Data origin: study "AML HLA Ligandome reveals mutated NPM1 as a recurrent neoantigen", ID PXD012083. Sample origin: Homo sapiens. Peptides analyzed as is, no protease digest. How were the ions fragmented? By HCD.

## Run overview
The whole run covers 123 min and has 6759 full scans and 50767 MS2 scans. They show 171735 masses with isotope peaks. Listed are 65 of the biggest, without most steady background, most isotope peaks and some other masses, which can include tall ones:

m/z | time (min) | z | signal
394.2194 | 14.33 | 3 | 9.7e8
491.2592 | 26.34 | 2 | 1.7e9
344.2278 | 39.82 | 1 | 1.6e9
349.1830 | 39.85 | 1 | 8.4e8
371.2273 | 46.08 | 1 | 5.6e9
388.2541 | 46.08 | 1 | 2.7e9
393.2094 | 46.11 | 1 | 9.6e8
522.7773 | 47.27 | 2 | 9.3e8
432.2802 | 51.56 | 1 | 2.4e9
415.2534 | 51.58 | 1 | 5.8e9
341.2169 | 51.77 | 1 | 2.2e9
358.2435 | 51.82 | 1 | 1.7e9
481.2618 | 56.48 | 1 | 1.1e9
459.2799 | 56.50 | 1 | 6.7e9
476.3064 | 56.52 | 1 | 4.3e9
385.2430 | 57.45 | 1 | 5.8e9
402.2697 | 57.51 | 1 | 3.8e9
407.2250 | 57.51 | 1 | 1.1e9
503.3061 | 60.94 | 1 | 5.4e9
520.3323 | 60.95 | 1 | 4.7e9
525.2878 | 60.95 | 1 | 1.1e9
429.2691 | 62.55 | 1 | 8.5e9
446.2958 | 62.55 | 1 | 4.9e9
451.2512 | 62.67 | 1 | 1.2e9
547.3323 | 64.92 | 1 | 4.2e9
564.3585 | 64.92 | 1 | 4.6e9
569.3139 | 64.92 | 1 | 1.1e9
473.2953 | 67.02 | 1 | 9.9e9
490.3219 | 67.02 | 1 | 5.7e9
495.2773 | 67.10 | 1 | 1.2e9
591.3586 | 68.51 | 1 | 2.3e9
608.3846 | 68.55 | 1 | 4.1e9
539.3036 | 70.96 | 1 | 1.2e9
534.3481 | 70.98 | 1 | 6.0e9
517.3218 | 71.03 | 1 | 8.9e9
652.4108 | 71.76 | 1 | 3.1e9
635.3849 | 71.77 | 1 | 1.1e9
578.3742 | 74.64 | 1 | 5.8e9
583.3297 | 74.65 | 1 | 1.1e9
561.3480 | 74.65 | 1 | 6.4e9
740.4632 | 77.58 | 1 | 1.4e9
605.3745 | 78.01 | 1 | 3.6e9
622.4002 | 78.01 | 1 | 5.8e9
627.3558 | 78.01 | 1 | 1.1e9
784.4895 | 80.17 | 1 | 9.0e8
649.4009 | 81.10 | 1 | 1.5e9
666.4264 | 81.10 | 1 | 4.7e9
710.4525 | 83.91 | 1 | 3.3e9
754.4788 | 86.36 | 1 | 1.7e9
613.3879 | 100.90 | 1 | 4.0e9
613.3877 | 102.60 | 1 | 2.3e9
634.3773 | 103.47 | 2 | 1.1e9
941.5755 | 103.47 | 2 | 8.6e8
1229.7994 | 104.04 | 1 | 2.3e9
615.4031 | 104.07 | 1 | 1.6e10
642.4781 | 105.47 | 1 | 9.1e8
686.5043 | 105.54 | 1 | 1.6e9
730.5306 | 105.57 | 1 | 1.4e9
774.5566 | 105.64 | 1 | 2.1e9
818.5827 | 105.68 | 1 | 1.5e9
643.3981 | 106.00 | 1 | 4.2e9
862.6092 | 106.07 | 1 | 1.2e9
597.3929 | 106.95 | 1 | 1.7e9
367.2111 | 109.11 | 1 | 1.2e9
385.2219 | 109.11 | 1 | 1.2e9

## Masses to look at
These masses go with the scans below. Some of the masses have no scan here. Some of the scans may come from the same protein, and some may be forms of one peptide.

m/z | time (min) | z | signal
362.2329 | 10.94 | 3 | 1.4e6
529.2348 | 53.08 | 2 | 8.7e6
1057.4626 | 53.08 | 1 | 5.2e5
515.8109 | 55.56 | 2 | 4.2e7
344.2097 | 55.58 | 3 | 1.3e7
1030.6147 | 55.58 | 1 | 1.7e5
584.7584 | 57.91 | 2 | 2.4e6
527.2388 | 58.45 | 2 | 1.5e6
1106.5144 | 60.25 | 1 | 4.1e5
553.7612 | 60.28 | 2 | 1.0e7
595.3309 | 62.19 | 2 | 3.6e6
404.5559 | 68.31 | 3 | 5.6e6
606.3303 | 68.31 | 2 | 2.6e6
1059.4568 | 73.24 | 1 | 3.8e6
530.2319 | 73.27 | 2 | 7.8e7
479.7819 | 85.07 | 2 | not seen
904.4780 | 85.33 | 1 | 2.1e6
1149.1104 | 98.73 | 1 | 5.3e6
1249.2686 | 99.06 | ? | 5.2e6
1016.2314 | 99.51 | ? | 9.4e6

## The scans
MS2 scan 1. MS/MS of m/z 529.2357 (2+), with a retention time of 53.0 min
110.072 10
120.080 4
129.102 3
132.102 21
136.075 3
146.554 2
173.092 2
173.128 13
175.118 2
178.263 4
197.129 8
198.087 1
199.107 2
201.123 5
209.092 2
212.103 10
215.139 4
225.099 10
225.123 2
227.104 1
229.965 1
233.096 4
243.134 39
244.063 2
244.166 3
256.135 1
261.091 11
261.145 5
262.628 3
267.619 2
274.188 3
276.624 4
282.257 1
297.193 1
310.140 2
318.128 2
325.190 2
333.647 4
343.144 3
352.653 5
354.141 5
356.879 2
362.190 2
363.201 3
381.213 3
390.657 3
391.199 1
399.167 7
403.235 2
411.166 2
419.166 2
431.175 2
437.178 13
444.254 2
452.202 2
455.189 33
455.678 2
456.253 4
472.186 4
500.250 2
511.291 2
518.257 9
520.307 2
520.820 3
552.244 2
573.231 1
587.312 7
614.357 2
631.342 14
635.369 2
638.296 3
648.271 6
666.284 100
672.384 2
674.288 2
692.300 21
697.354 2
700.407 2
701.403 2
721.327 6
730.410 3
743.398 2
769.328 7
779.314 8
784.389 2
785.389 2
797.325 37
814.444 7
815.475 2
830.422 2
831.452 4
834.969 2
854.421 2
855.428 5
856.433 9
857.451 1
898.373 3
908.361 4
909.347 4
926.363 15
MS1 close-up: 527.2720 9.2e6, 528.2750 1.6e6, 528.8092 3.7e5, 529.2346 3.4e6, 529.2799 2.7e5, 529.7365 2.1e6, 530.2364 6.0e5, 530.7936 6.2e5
Call: HSETPNMEL, very high
Assignments: 132.102 y1 +L | 261.145 y2 +E | 225.099 b2 +HS | 354.141 b3 +E | 455.189 b4 +T | 552.244 b5 +P | 276.624 b5²⁺ | 666.284 b6 +N | 333.647 b6²⁺ | 797.325 b7 +M | 399.167 b7²⁺ | 926.363 b8 +E | 243.134 y2-H2O | 437.178 b4-H2O | 267.619 b5-H2O²⁺ | 648.271 b6-H2O | 779.314 b7-H2O | 390.657 b7-NH3²⁺ | 908.361 b8-H2O | 909.347 b8-NH3 | 769.328 a7 | 898.373 a8 | 199.107 int. TP | 212.103 int. PN | 233.096 int. ME-CO | 261.091 int. ME | 318.128 int. SET | 343.144 int. PNM | 472.186 int. PNME | 110.072 immonium H

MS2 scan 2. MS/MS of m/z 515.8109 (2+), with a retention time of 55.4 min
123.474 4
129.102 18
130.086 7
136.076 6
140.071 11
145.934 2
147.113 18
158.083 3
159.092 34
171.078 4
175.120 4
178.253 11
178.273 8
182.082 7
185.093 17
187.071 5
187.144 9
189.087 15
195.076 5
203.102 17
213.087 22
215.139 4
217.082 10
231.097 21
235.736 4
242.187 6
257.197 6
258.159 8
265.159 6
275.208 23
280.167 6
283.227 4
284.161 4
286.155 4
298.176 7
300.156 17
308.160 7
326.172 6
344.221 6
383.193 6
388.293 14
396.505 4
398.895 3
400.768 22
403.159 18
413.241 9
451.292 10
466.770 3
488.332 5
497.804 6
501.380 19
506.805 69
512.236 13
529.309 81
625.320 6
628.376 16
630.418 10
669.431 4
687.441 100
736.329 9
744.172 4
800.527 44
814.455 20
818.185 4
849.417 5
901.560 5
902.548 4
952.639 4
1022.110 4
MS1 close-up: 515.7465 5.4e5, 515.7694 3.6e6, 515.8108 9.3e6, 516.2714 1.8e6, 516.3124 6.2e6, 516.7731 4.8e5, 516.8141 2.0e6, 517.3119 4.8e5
Call: ETIGEILKK, very high
Assignments: 147.113 y1 +K | 275.208 y2 +K | 388.293 y3 +L | 501.380 y4 +I | 630.418 y5 +E | 687.441 y6 +G | 344.221 y6²⁺ | 800.527 y7 +I | 400.768 y7²⁺ | 901.560 y8 +T | 451.292 y8²⁺ | 231.097 b2 +ET | 129.102 y1-H2O | 130.086 y1-NH3 | 257.197 y2-H2O | 669.431 y6-H2O | 213.087 b2-H2O | 326.172 b3-H2O | 383.193 b4-H2O | 512.236 b5-H2O | 625.320 b6-H2O | 203.102 a2 | 506.805 precursor-H2O²⁺ | 187.071 int. GE | 187.144 int. TI-CO | 215.139 int. TI | 242.187 int. LK | 300.156 int. IGE | 413.241 int. IGEI
Probably co-isolated: SEWVPVSAR [z=2] - 175.120 y1 | 217.082 b2 | 403.159 b3 | 529.309 y5 | 628.376 y6 | 814.455 y7

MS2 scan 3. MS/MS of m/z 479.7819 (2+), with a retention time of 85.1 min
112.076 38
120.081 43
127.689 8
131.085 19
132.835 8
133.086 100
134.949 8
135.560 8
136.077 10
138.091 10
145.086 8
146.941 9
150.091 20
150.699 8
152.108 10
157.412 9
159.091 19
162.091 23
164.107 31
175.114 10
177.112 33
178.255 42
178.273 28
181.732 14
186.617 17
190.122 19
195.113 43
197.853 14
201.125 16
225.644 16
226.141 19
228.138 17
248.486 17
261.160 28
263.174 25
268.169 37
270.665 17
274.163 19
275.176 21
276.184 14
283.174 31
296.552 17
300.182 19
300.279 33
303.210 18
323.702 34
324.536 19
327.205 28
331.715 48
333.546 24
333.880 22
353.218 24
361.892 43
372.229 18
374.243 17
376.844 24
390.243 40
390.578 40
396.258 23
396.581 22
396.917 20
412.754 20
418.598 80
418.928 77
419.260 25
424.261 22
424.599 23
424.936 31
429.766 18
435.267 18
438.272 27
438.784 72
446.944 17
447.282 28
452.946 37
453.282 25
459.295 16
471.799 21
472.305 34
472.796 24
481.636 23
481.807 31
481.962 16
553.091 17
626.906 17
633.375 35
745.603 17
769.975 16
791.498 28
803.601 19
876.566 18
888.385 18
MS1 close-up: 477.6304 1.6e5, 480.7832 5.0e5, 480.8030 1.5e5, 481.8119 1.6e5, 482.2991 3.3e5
Call: unidentified

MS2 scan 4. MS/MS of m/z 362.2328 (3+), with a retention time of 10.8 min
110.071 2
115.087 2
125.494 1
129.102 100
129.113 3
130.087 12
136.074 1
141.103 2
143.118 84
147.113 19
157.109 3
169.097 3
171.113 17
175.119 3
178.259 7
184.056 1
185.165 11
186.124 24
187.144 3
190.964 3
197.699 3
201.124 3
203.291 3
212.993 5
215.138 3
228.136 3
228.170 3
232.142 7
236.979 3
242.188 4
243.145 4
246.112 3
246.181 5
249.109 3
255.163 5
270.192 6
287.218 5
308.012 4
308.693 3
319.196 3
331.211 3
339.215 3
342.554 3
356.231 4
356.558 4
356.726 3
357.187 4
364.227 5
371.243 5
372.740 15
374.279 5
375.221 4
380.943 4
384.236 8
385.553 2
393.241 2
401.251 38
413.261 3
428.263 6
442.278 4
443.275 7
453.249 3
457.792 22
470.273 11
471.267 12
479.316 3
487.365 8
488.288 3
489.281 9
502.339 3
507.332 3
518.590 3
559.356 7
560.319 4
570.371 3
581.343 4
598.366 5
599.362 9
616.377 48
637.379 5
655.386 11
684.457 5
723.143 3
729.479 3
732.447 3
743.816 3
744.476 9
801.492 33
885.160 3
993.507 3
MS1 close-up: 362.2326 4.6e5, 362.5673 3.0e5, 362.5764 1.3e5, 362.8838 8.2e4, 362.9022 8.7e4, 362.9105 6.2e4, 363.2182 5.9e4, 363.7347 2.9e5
Call: AVIGKGGKNIK, very high
Assignments: 147.113 y1 +K | 502.339 y4 +KNI | 559.356 y5 +G | 616.377 y6 +G | 308.693 y6²⁺ | 744.476 y7 +K | 372.740 y7²⁺ | 801.492 y8 +G | 401.251 y8²⁺ | 457.792 y9²⁺ +I | 507.332 y10²⁺ +V | 171.113 b2 +AV | 356.231 b8²⁺ | 129.102 y1-H2O | 130.087 y1-NH3 | 242.188 y2-H2O | 599.362 y6-NH3 | 364.227 y7-NH3²⁺ | 143.118 a2 | 356.558 precursor-NH3³⁺ | 186.124 int. GK | 228.136 int. NI | 243.145 int. KN | 357.187 int. GGKN | 371.243 int. KGGK

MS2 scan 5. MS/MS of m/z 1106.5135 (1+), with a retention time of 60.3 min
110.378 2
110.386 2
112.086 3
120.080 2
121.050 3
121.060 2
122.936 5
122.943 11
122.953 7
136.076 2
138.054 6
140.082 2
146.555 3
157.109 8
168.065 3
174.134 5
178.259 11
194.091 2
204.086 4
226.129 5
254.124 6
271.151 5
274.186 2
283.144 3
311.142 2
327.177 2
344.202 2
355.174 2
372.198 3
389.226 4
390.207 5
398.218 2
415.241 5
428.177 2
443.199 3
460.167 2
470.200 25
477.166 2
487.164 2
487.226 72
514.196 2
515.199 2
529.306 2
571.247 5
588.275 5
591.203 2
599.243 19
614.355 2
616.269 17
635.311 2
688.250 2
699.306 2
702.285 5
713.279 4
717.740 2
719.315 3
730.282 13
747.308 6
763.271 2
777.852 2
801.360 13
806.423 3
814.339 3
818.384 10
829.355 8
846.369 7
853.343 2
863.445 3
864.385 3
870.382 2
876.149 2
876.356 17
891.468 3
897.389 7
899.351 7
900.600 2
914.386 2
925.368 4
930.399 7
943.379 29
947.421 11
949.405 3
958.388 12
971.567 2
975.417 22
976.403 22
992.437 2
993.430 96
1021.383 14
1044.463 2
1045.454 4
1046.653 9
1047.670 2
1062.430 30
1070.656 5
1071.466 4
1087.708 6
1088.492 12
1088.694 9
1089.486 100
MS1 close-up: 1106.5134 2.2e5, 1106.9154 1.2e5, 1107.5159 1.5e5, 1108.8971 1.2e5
Call: RNTDEMVEL, very high
Assignments: 271.151 b2 +RN | 372.198 b3 +T | 487.226 b4 +D | 616.269 b5 +E | 747.308 b6 +M | 846.369 b7 +V | 975.417 b8 +E | 470.200 b4-NH3 | 599.243 b5-NH3 | 730.282 b6-NH3 | 829.355 b7-NH3 | 958.388 b8-NH3 | 344.202 a3 | 588.275 a5 | 719.315 a6 | 818.384 a7 | 947.421 a8 | 1089.486 precursor-NH3 | 460.167 int. NTDE | 477.166 int. TDEM | 112.086 immonium R-NH3

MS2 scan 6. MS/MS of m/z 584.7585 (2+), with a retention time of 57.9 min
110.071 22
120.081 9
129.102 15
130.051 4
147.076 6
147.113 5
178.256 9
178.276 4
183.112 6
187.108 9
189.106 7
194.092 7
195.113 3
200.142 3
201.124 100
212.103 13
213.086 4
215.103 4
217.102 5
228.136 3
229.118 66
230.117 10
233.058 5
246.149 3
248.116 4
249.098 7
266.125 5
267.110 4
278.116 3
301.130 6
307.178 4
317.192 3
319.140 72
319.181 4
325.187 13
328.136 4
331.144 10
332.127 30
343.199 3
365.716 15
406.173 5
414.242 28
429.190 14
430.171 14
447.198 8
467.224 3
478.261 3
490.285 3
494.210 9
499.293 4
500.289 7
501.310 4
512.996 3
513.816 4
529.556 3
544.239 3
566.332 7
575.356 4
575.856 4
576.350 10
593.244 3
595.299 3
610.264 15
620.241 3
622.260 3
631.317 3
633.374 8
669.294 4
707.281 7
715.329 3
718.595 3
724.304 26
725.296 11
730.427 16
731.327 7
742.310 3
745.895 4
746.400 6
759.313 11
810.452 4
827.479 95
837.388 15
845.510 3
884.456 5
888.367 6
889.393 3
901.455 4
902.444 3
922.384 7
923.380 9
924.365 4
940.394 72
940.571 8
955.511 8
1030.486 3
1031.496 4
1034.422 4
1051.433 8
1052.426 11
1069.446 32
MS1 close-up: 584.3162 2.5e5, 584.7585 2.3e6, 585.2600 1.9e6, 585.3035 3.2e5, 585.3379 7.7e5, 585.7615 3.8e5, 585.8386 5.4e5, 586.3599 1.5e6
Call: VECLNYQHY, very high
Assignments: 319.140 y2 +HY | 447.198 y3 +Q | 610.264 y4 +Y | 724.304 y5 +N | 837.388 y6 +L | 940.394 y7 +C | 1069.446 y8 +E | 229.118 b2 +VE | 332.127 b3 +C | 301.130 y2-H2O | 429.190 y3-H2O | 430.171 y3-NH3 | 707.281 y5-NH3 | 923.380 y7-NH3 | 1051.433 y8-H2O | 201.124 a2 | 189.106 int. CL-CO | 217.102 int. CL | 228.136 int. LN | 233.058 int. EC | 266.125 int. QH | 331.144 int. CLN | 406.173 int. NYQ | 494.210 int. CLNY | 110.071 immonium H

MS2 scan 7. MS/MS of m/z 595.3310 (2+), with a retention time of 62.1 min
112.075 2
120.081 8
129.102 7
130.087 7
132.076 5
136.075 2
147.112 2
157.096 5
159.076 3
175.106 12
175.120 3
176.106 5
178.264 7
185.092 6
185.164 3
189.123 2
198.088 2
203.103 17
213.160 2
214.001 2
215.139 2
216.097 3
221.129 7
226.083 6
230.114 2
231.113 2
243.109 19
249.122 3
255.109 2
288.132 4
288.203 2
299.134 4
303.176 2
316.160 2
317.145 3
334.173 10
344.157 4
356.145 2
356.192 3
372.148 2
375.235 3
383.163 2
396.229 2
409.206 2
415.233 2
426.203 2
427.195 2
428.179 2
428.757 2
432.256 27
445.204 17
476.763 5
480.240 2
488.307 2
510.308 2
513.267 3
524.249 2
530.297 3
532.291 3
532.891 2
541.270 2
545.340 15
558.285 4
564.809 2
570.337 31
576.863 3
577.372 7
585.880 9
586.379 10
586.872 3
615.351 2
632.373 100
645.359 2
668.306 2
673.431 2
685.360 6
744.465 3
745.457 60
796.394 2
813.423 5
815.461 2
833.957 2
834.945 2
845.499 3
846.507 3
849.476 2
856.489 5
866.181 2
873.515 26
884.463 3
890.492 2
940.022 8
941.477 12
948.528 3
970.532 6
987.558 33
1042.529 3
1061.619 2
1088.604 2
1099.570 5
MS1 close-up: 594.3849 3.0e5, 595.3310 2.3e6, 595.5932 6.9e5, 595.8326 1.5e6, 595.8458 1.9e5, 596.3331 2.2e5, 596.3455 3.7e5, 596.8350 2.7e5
Call: TTNQISLGSLR, very high
Assignments: 175.120 y1 +R | 288.203 y2 +L | 375.235 y3 +S | 432.256 y4 +G | 545.340 y5 +L | 632.373 y6 +S | 745.457 y7 +I | 873.515 y8 +Q | 987.558 y9 +N | 1088.604 y10 +T | 203.103 b2 +TT | 317.145 b3 +N | 445.204 b4 +Q | 558.285 b5 +I | 415.233 y4-NH3 | 615.351 y6-NH3 | 856.489 y8-NH3 | 970.532 y9-NH3 | 185.092 b2-H2O | 299.134 b3-H2O | 427.195 b4-H2O | 428.179 b4-NH3 | 175.106 a2 | 198.088 int. TN-H2O | 216.097 int. TN | 243.109 int. NQ | 344.157 int. TNQ | 356.192 int. NQI

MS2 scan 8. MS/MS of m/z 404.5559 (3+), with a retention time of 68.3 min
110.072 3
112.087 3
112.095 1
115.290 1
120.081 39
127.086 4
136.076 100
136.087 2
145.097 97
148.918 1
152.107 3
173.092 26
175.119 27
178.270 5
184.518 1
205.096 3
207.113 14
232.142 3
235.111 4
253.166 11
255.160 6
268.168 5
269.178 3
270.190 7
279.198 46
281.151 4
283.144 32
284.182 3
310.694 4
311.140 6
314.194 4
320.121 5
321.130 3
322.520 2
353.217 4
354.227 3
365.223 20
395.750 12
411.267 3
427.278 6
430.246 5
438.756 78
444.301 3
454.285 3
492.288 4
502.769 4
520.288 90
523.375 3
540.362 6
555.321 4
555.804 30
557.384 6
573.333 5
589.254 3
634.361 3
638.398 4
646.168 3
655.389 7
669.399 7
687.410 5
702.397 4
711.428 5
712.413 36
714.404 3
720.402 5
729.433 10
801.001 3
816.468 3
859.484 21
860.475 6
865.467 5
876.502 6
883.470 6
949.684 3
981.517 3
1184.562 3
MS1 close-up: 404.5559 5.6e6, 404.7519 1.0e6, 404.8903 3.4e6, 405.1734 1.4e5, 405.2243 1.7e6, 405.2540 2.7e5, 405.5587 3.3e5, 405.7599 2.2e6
Call: TAYFGDLIRR, very high
Assignments: 175.119 y1 +R | 444.301 y3 +IR | 557.384 y4 +L | 279.198 y4²⁺ | 729.433 y6 +GD | 365.223 y6²⁺ | 876.502 y7 +F | 438.756 y7²⁺ | 520.288 y8²⁺ +Y | 555.804 y9²⁺ +A | 173.092 b2 +TA | 314.194 y2-NH3 | 427.278 y3-NH3 | 540.362 y4-NH3 | 655.389 y5-NH3 | 711.428 y6-H2O | 712.413 y6-NH3 | 859.484 y7-NH3 | 430.246 y7-NH3²⁺ | 145.097 a2 | 205.096 int. FG | 270.190 int. IR | 283.144 int. YF-CO | 311.140 int. YF | 320.121 int. FGD | 112.087 immonium R-NH3 | 120.081 immonium F | 136.076 immonium Y

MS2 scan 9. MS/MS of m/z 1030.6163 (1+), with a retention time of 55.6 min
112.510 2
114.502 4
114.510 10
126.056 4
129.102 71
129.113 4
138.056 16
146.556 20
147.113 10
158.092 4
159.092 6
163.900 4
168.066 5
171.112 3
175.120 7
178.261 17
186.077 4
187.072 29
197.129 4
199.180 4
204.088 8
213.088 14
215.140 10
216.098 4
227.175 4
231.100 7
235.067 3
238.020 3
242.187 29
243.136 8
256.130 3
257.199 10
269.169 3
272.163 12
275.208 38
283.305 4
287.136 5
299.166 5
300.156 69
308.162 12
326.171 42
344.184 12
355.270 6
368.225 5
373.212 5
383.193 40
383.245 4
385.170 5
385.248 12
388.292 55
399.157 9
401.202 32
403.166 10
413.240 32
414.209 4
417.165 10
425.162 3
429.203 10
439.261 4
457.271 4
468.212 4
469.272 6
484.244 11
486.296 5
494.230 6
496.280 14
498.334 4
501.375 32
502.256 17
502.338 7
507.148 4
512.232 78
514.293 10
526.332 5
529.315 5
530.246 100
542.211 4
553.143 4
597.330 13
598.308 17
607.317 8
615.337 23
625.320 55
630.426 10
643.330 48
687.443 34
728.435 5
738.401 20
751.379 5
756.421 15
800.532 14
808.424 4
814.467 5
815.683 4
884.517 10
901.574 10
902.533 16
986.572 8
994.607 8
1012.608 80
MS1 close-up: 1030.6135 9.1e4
Same neutral mass as scan 2, at another charge and at about the same time. Shared peaks include scan 2's y1, y2, y3, y4, y5, y6, y7 and y8.
Call: ETIGEILKK, very high
Assignments: 147.113 y1 +K | 275.208 y2 +K | 388.292 y3 +L | 501.375 y4 +I | 630.426 y5 +E | 687.443 y6 +G | 800.532 y7 +I | 901.574 y8 +T | 231.100 b2 +ET | 344.184 b3 +I | 401.202 b4 +G | 530.246 b5 +E | 643.330 b6 +I | 756.421 b7 +L | 884.517 b8 +K | 129.102 y1-H2O | 257.199 y2-H2O | 383.193 b4-H2O | 512.232 b5-H2O | 625.320 b6-H2O | 738.401 b7-H2O | 373.212 a4 | 502.256 a5 | 615.337 a6 | 1012.608 precursor-H2O | 171.112 int. IG | 187.072 int. GE | 197.129 int. TI-H2O | 199.180 int. IL-CO | 215.140 int. TI | 227.175 int. IL | 242.187 int. LK | 243.136 int. EI | 272.163 int. TIG | 300.156 int. IGE | 355.270 int. ILK | 413.240 int. IGEI

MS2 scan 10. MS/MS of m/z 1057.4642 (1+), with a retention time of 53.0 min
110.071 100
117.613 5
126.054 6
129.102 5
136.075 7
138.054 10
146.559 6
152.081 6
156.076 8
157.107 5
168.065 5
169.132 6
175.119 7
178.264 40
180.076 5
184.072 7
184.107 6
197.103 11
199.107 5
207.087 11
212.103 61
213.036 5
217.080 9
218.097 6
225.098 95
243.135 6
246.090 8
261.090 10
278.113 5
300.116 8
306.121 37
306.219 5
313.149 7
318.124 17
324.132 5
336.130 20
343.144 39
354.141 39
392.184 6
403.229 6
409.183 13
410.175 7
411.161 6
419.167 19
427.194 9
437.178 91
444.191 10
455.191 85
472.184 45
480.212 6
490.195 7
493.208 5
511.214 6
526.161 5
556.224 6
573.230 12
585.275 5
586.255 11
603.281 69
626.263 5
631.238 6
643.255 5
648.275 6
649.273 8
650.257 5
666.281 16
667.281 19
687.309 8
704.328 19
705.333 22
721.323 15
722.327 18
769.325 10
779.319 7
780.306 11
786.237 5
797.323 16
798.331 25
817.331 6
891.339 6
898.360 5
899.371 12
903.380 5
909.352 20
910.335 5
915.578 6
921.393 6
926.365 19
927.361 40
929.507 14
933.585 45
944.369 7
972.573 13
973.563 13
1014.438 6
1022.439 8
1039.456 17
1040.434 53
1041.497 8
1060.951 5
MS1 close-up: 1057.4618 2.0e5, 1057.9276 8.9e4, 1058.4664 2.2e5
Same neutral mass as scan 1, in a different charge state and at about the same time. The peaks in common include scan 1's b2, b3, b4, b6, b7 and b8.
Call: HSETPNMEL, very high
Assignments: 392.184 y3 +MEL | 603.281 y5 +PN | 704.328 y6 +T | 225.098 b2 +HS | 354.141 b3 +E | 455.191 b4 +T | 666.281 b6 +PN | 797.323 b7 +M | 926.365 b8 +E | 243.135 y2-H2O | 585.275 y5-H2O | 586.255 y5-NH3 | 687.309 y6-NH3 | 903.380 y8-NH3 | 437.178 b4-H2O | 648.275 b6-H2O | 779.319 b7-H2O | 780.306 b7-NH3 | 197.103 a2 | 427.194 a4 | 769.325 a7 | 1039.456 precursor-H2O | 1040.434 precursor-NH3 | 184.107 int. PN-CO | 199.107 int. TP | 212.103 int. PN | 217.080 int. SE | 218.097 int. NM-CO | 246.090 int. NM | 261.090 int. ME | 313.149 int. TPN | 343.144 int. PNM | 444.191 int. TPNM | 472.184 int. PNME | 110.071 immonium H

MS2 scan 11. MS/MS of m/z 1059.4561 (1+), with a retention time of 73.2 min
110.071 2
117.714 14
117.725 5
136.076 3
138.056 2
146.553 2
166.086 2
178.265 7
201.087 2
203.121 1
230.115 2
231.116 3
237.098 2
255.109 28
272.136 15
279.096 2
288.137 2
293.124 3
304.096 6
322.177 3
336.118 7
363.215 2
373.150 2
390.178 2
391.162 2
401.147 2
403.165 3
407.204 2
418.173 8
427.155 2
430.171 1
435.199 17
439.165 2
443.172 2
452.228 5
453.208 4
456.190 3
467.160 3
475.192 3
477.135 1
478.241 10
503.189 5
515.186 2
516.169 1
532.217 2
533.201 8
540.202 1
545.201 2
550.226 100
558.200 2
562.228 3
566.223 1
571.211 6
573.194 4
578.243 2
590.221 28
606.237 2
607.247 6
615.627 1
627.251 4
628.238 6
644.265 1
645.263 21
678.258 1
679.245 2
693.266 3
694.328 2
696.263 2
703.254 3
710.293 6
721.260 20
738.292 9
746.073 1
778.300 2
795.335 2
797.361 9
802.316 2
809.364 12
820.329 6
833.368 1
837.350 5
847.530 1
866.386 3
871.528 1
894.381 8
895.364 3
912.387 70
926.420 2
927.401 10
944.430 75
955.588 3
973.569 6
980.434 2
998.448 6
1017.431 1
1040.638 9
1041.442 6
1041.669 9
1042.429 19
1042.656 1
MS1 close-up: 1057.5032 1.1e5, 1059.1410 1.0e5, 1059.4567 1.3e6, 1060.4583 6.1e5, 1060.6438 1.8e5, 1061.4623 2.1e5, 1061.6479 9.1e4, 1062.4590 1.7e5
Call: DRYDGMVGF, very high
Assignments: 166.086 y1 +F | 322.177 y3 +VG | 944.430 y8 | 272.136 b2 +DR | 435.199 b3 +Y | 550.226 b4 +D | 607.247 b5 +G | 738.292 b6 +M | 837.350 b7 +V | 894.381 b8 +G | 926.420 y8-H2O | 927.401 y8-NH3 | 532.217 b4-H2O | 533.201 b4-NH3 | 590.221 b5-NH3 | 721.260 b6-NH3 | 820.329 b7-NH3 | 407.204 a3 | 710.293 a6 | 809.364 a7 | 866.386 a8 | 1041.442 precursor-H2O | 1042.429 precursor-NH3 | 203.121 int. MV-CO | 231.116 int. MV | 279.096 int. YD | 288.137 int. GMV | 304.096 int. DGM | 336.118 int. YDG | 403.165 int. DGMV | 467.160 int. YDGM | 136.076 immonium Y

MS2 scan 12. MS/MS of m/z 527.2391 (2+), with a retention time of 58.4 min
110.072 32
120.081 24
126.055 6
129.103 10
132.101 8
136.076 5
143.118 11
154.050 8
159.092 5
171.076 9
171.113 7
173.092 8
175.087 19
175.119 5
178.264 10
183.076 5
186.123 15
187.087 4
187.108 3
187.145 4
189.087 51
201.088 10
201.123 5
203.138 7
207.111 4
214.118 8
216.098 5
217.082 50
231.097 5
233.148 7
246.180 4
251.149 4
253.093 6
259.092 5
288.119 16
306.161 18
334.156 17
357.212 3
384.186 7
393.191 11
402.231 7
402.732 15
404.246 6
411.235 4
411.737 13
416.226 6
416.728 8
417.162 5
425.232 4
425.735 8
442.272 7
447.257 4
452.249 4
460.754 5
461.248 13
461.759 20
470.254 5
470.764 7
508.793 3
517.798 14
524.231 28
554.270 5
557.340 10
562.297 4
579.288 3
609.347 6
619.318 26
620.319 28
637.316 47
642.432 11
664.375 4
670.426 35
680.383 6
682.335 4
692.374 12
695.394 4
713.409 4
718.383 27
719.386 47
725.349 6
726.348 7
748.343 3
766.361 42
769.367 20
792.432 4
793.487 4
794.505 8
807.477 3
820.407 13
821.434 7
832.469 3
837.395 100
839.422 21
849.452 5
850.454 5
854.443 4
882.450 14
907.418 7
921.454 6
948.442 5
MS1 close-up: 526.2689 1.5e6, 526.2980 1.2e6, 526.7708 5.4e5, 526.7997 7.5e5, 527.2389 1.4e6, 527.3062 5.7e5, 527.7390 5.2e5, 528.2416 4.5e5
Call: SEAELMRSM, very high
Assignments: 393.191 y3 +RSM | 524.231 y4 +M | 637.316 y5 +L | 766.361 y6 +E | 837.395 y7 +A | 217.082 b2 +SE | 288.119 b3 +A | 417.162 b4 +E | 748.343 y6-H2O | 189.087 a2

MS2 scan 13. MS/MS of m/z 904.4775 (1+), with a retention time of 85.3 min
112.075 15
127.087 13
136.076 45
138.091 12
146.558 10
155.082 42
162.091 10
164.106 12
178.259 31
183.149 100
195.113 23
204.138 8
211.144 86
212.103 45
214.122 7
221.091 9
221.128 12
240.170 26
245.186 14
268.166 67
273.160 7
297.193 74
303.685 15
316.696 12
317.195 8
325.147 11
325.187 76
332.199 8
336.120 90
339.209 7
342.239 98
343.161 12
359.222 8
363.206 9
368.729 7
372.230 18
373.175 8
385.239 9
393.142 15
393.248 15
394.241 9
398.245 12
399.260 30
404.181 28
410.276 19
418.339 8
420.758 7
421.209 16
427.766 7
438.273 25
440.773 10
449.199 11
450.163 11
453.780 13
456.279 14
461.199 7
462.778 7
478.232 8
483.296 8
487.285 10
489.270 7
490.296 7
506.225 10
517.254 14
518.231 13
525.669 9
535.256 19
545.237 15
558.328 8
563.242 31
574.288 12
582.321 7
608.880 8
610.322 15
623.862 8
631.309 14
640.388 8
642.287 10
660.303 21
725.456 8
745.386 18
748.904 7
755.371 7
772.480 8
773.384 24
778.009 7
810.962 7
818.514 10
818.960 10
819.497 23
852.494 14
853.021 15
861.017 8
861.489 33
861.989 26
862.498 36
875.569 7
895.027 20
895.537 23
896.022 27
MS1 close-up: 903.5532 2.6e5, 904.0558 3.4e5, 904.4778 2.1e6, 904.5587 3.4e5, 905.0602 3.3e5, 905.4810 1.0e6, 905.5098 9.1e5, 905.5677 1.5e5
Call: YGDLGGPII, very high
Assignments: 245.186 y2 +II | 342.239 y3 +P | 399.260 y4 +G | 456.279 y5 +G | 221.091 b2 +YG | 336.120 b3 +D | 449.199 b4 +L | 506.225 b5 +G | 563.242 b6 +G | 660.303 b7 +P | 773.384 b8 +I | 545.237 b6-H2O | 642.287 b7-H2O | 755.371 b8-H2O | 421.209 a4 | 478.232 a5 | 745.386 a8 | 212.103 int. GGP | 268.166 int. GPI | 325.187 int. LGGP | 343.161 int. GDLG | 136.076 immonium Y

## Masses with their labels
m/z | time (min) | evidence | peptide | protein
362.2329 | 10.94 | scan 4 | AVIGKGGKNIK | HNRNPK
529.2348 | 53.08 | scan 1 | HSETPNMEL | S100PBP
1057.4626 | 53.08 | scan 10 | HSETPNMEL | S100PBP
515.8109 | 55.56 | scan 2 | ETIGEILKK | HNRNPK
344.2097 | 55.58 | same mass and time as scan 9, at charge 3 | ETIGEILKK | HNRNPK
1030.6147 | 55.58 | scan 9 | ETIGEILKK | HNRNPK
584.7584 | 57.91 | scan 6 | VECLNYQHY | HNRNPK
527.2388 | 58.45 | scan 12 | SEAELMRSM | TGS1
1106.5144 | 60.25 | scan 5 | RNTDEMVEL | HNRNPK
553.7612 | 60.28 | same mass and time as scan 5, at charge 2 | RNTDEMVEL | HNRNPK
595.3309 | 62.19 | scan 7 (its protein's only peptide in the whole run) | TTNQISLGSLR | COMMD7 (rests on one peptide)
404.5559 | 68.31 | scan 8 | TAYFGDLIRR | TGS1
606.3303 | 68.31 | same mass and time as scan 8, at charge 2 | TAYFGDLIRR | TGS1
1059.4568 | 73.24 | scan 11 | DRYDGMVGF | HNRNPK
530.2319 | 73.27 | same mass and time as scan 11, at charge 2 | DRYDGMVGF | HNRNPK
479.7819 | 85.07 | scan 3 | unknown | -
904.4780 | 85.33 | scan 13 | YGDLGGPII | HNRNPK
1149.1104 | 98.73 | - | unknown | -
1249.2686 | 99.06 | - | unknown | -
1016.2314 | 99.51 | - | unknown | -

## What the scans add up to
- Scans 2, 4, 5, 6, 9, 11 and 13: 6 peptides of Heterogeneous nuclear ribonucleoprotein K (HNRNPK, P61978). These scans cover residues 37-45, 56-66, 95-103, 130-138, 331-339 and 380-388 of its 463 residues.
- Scans 8 and 12: 2 peptides of Trimethylguanosine synthase (TGS1, Q96RS0). These scans cover residues 89-97 and 839-848 of its 853 residues.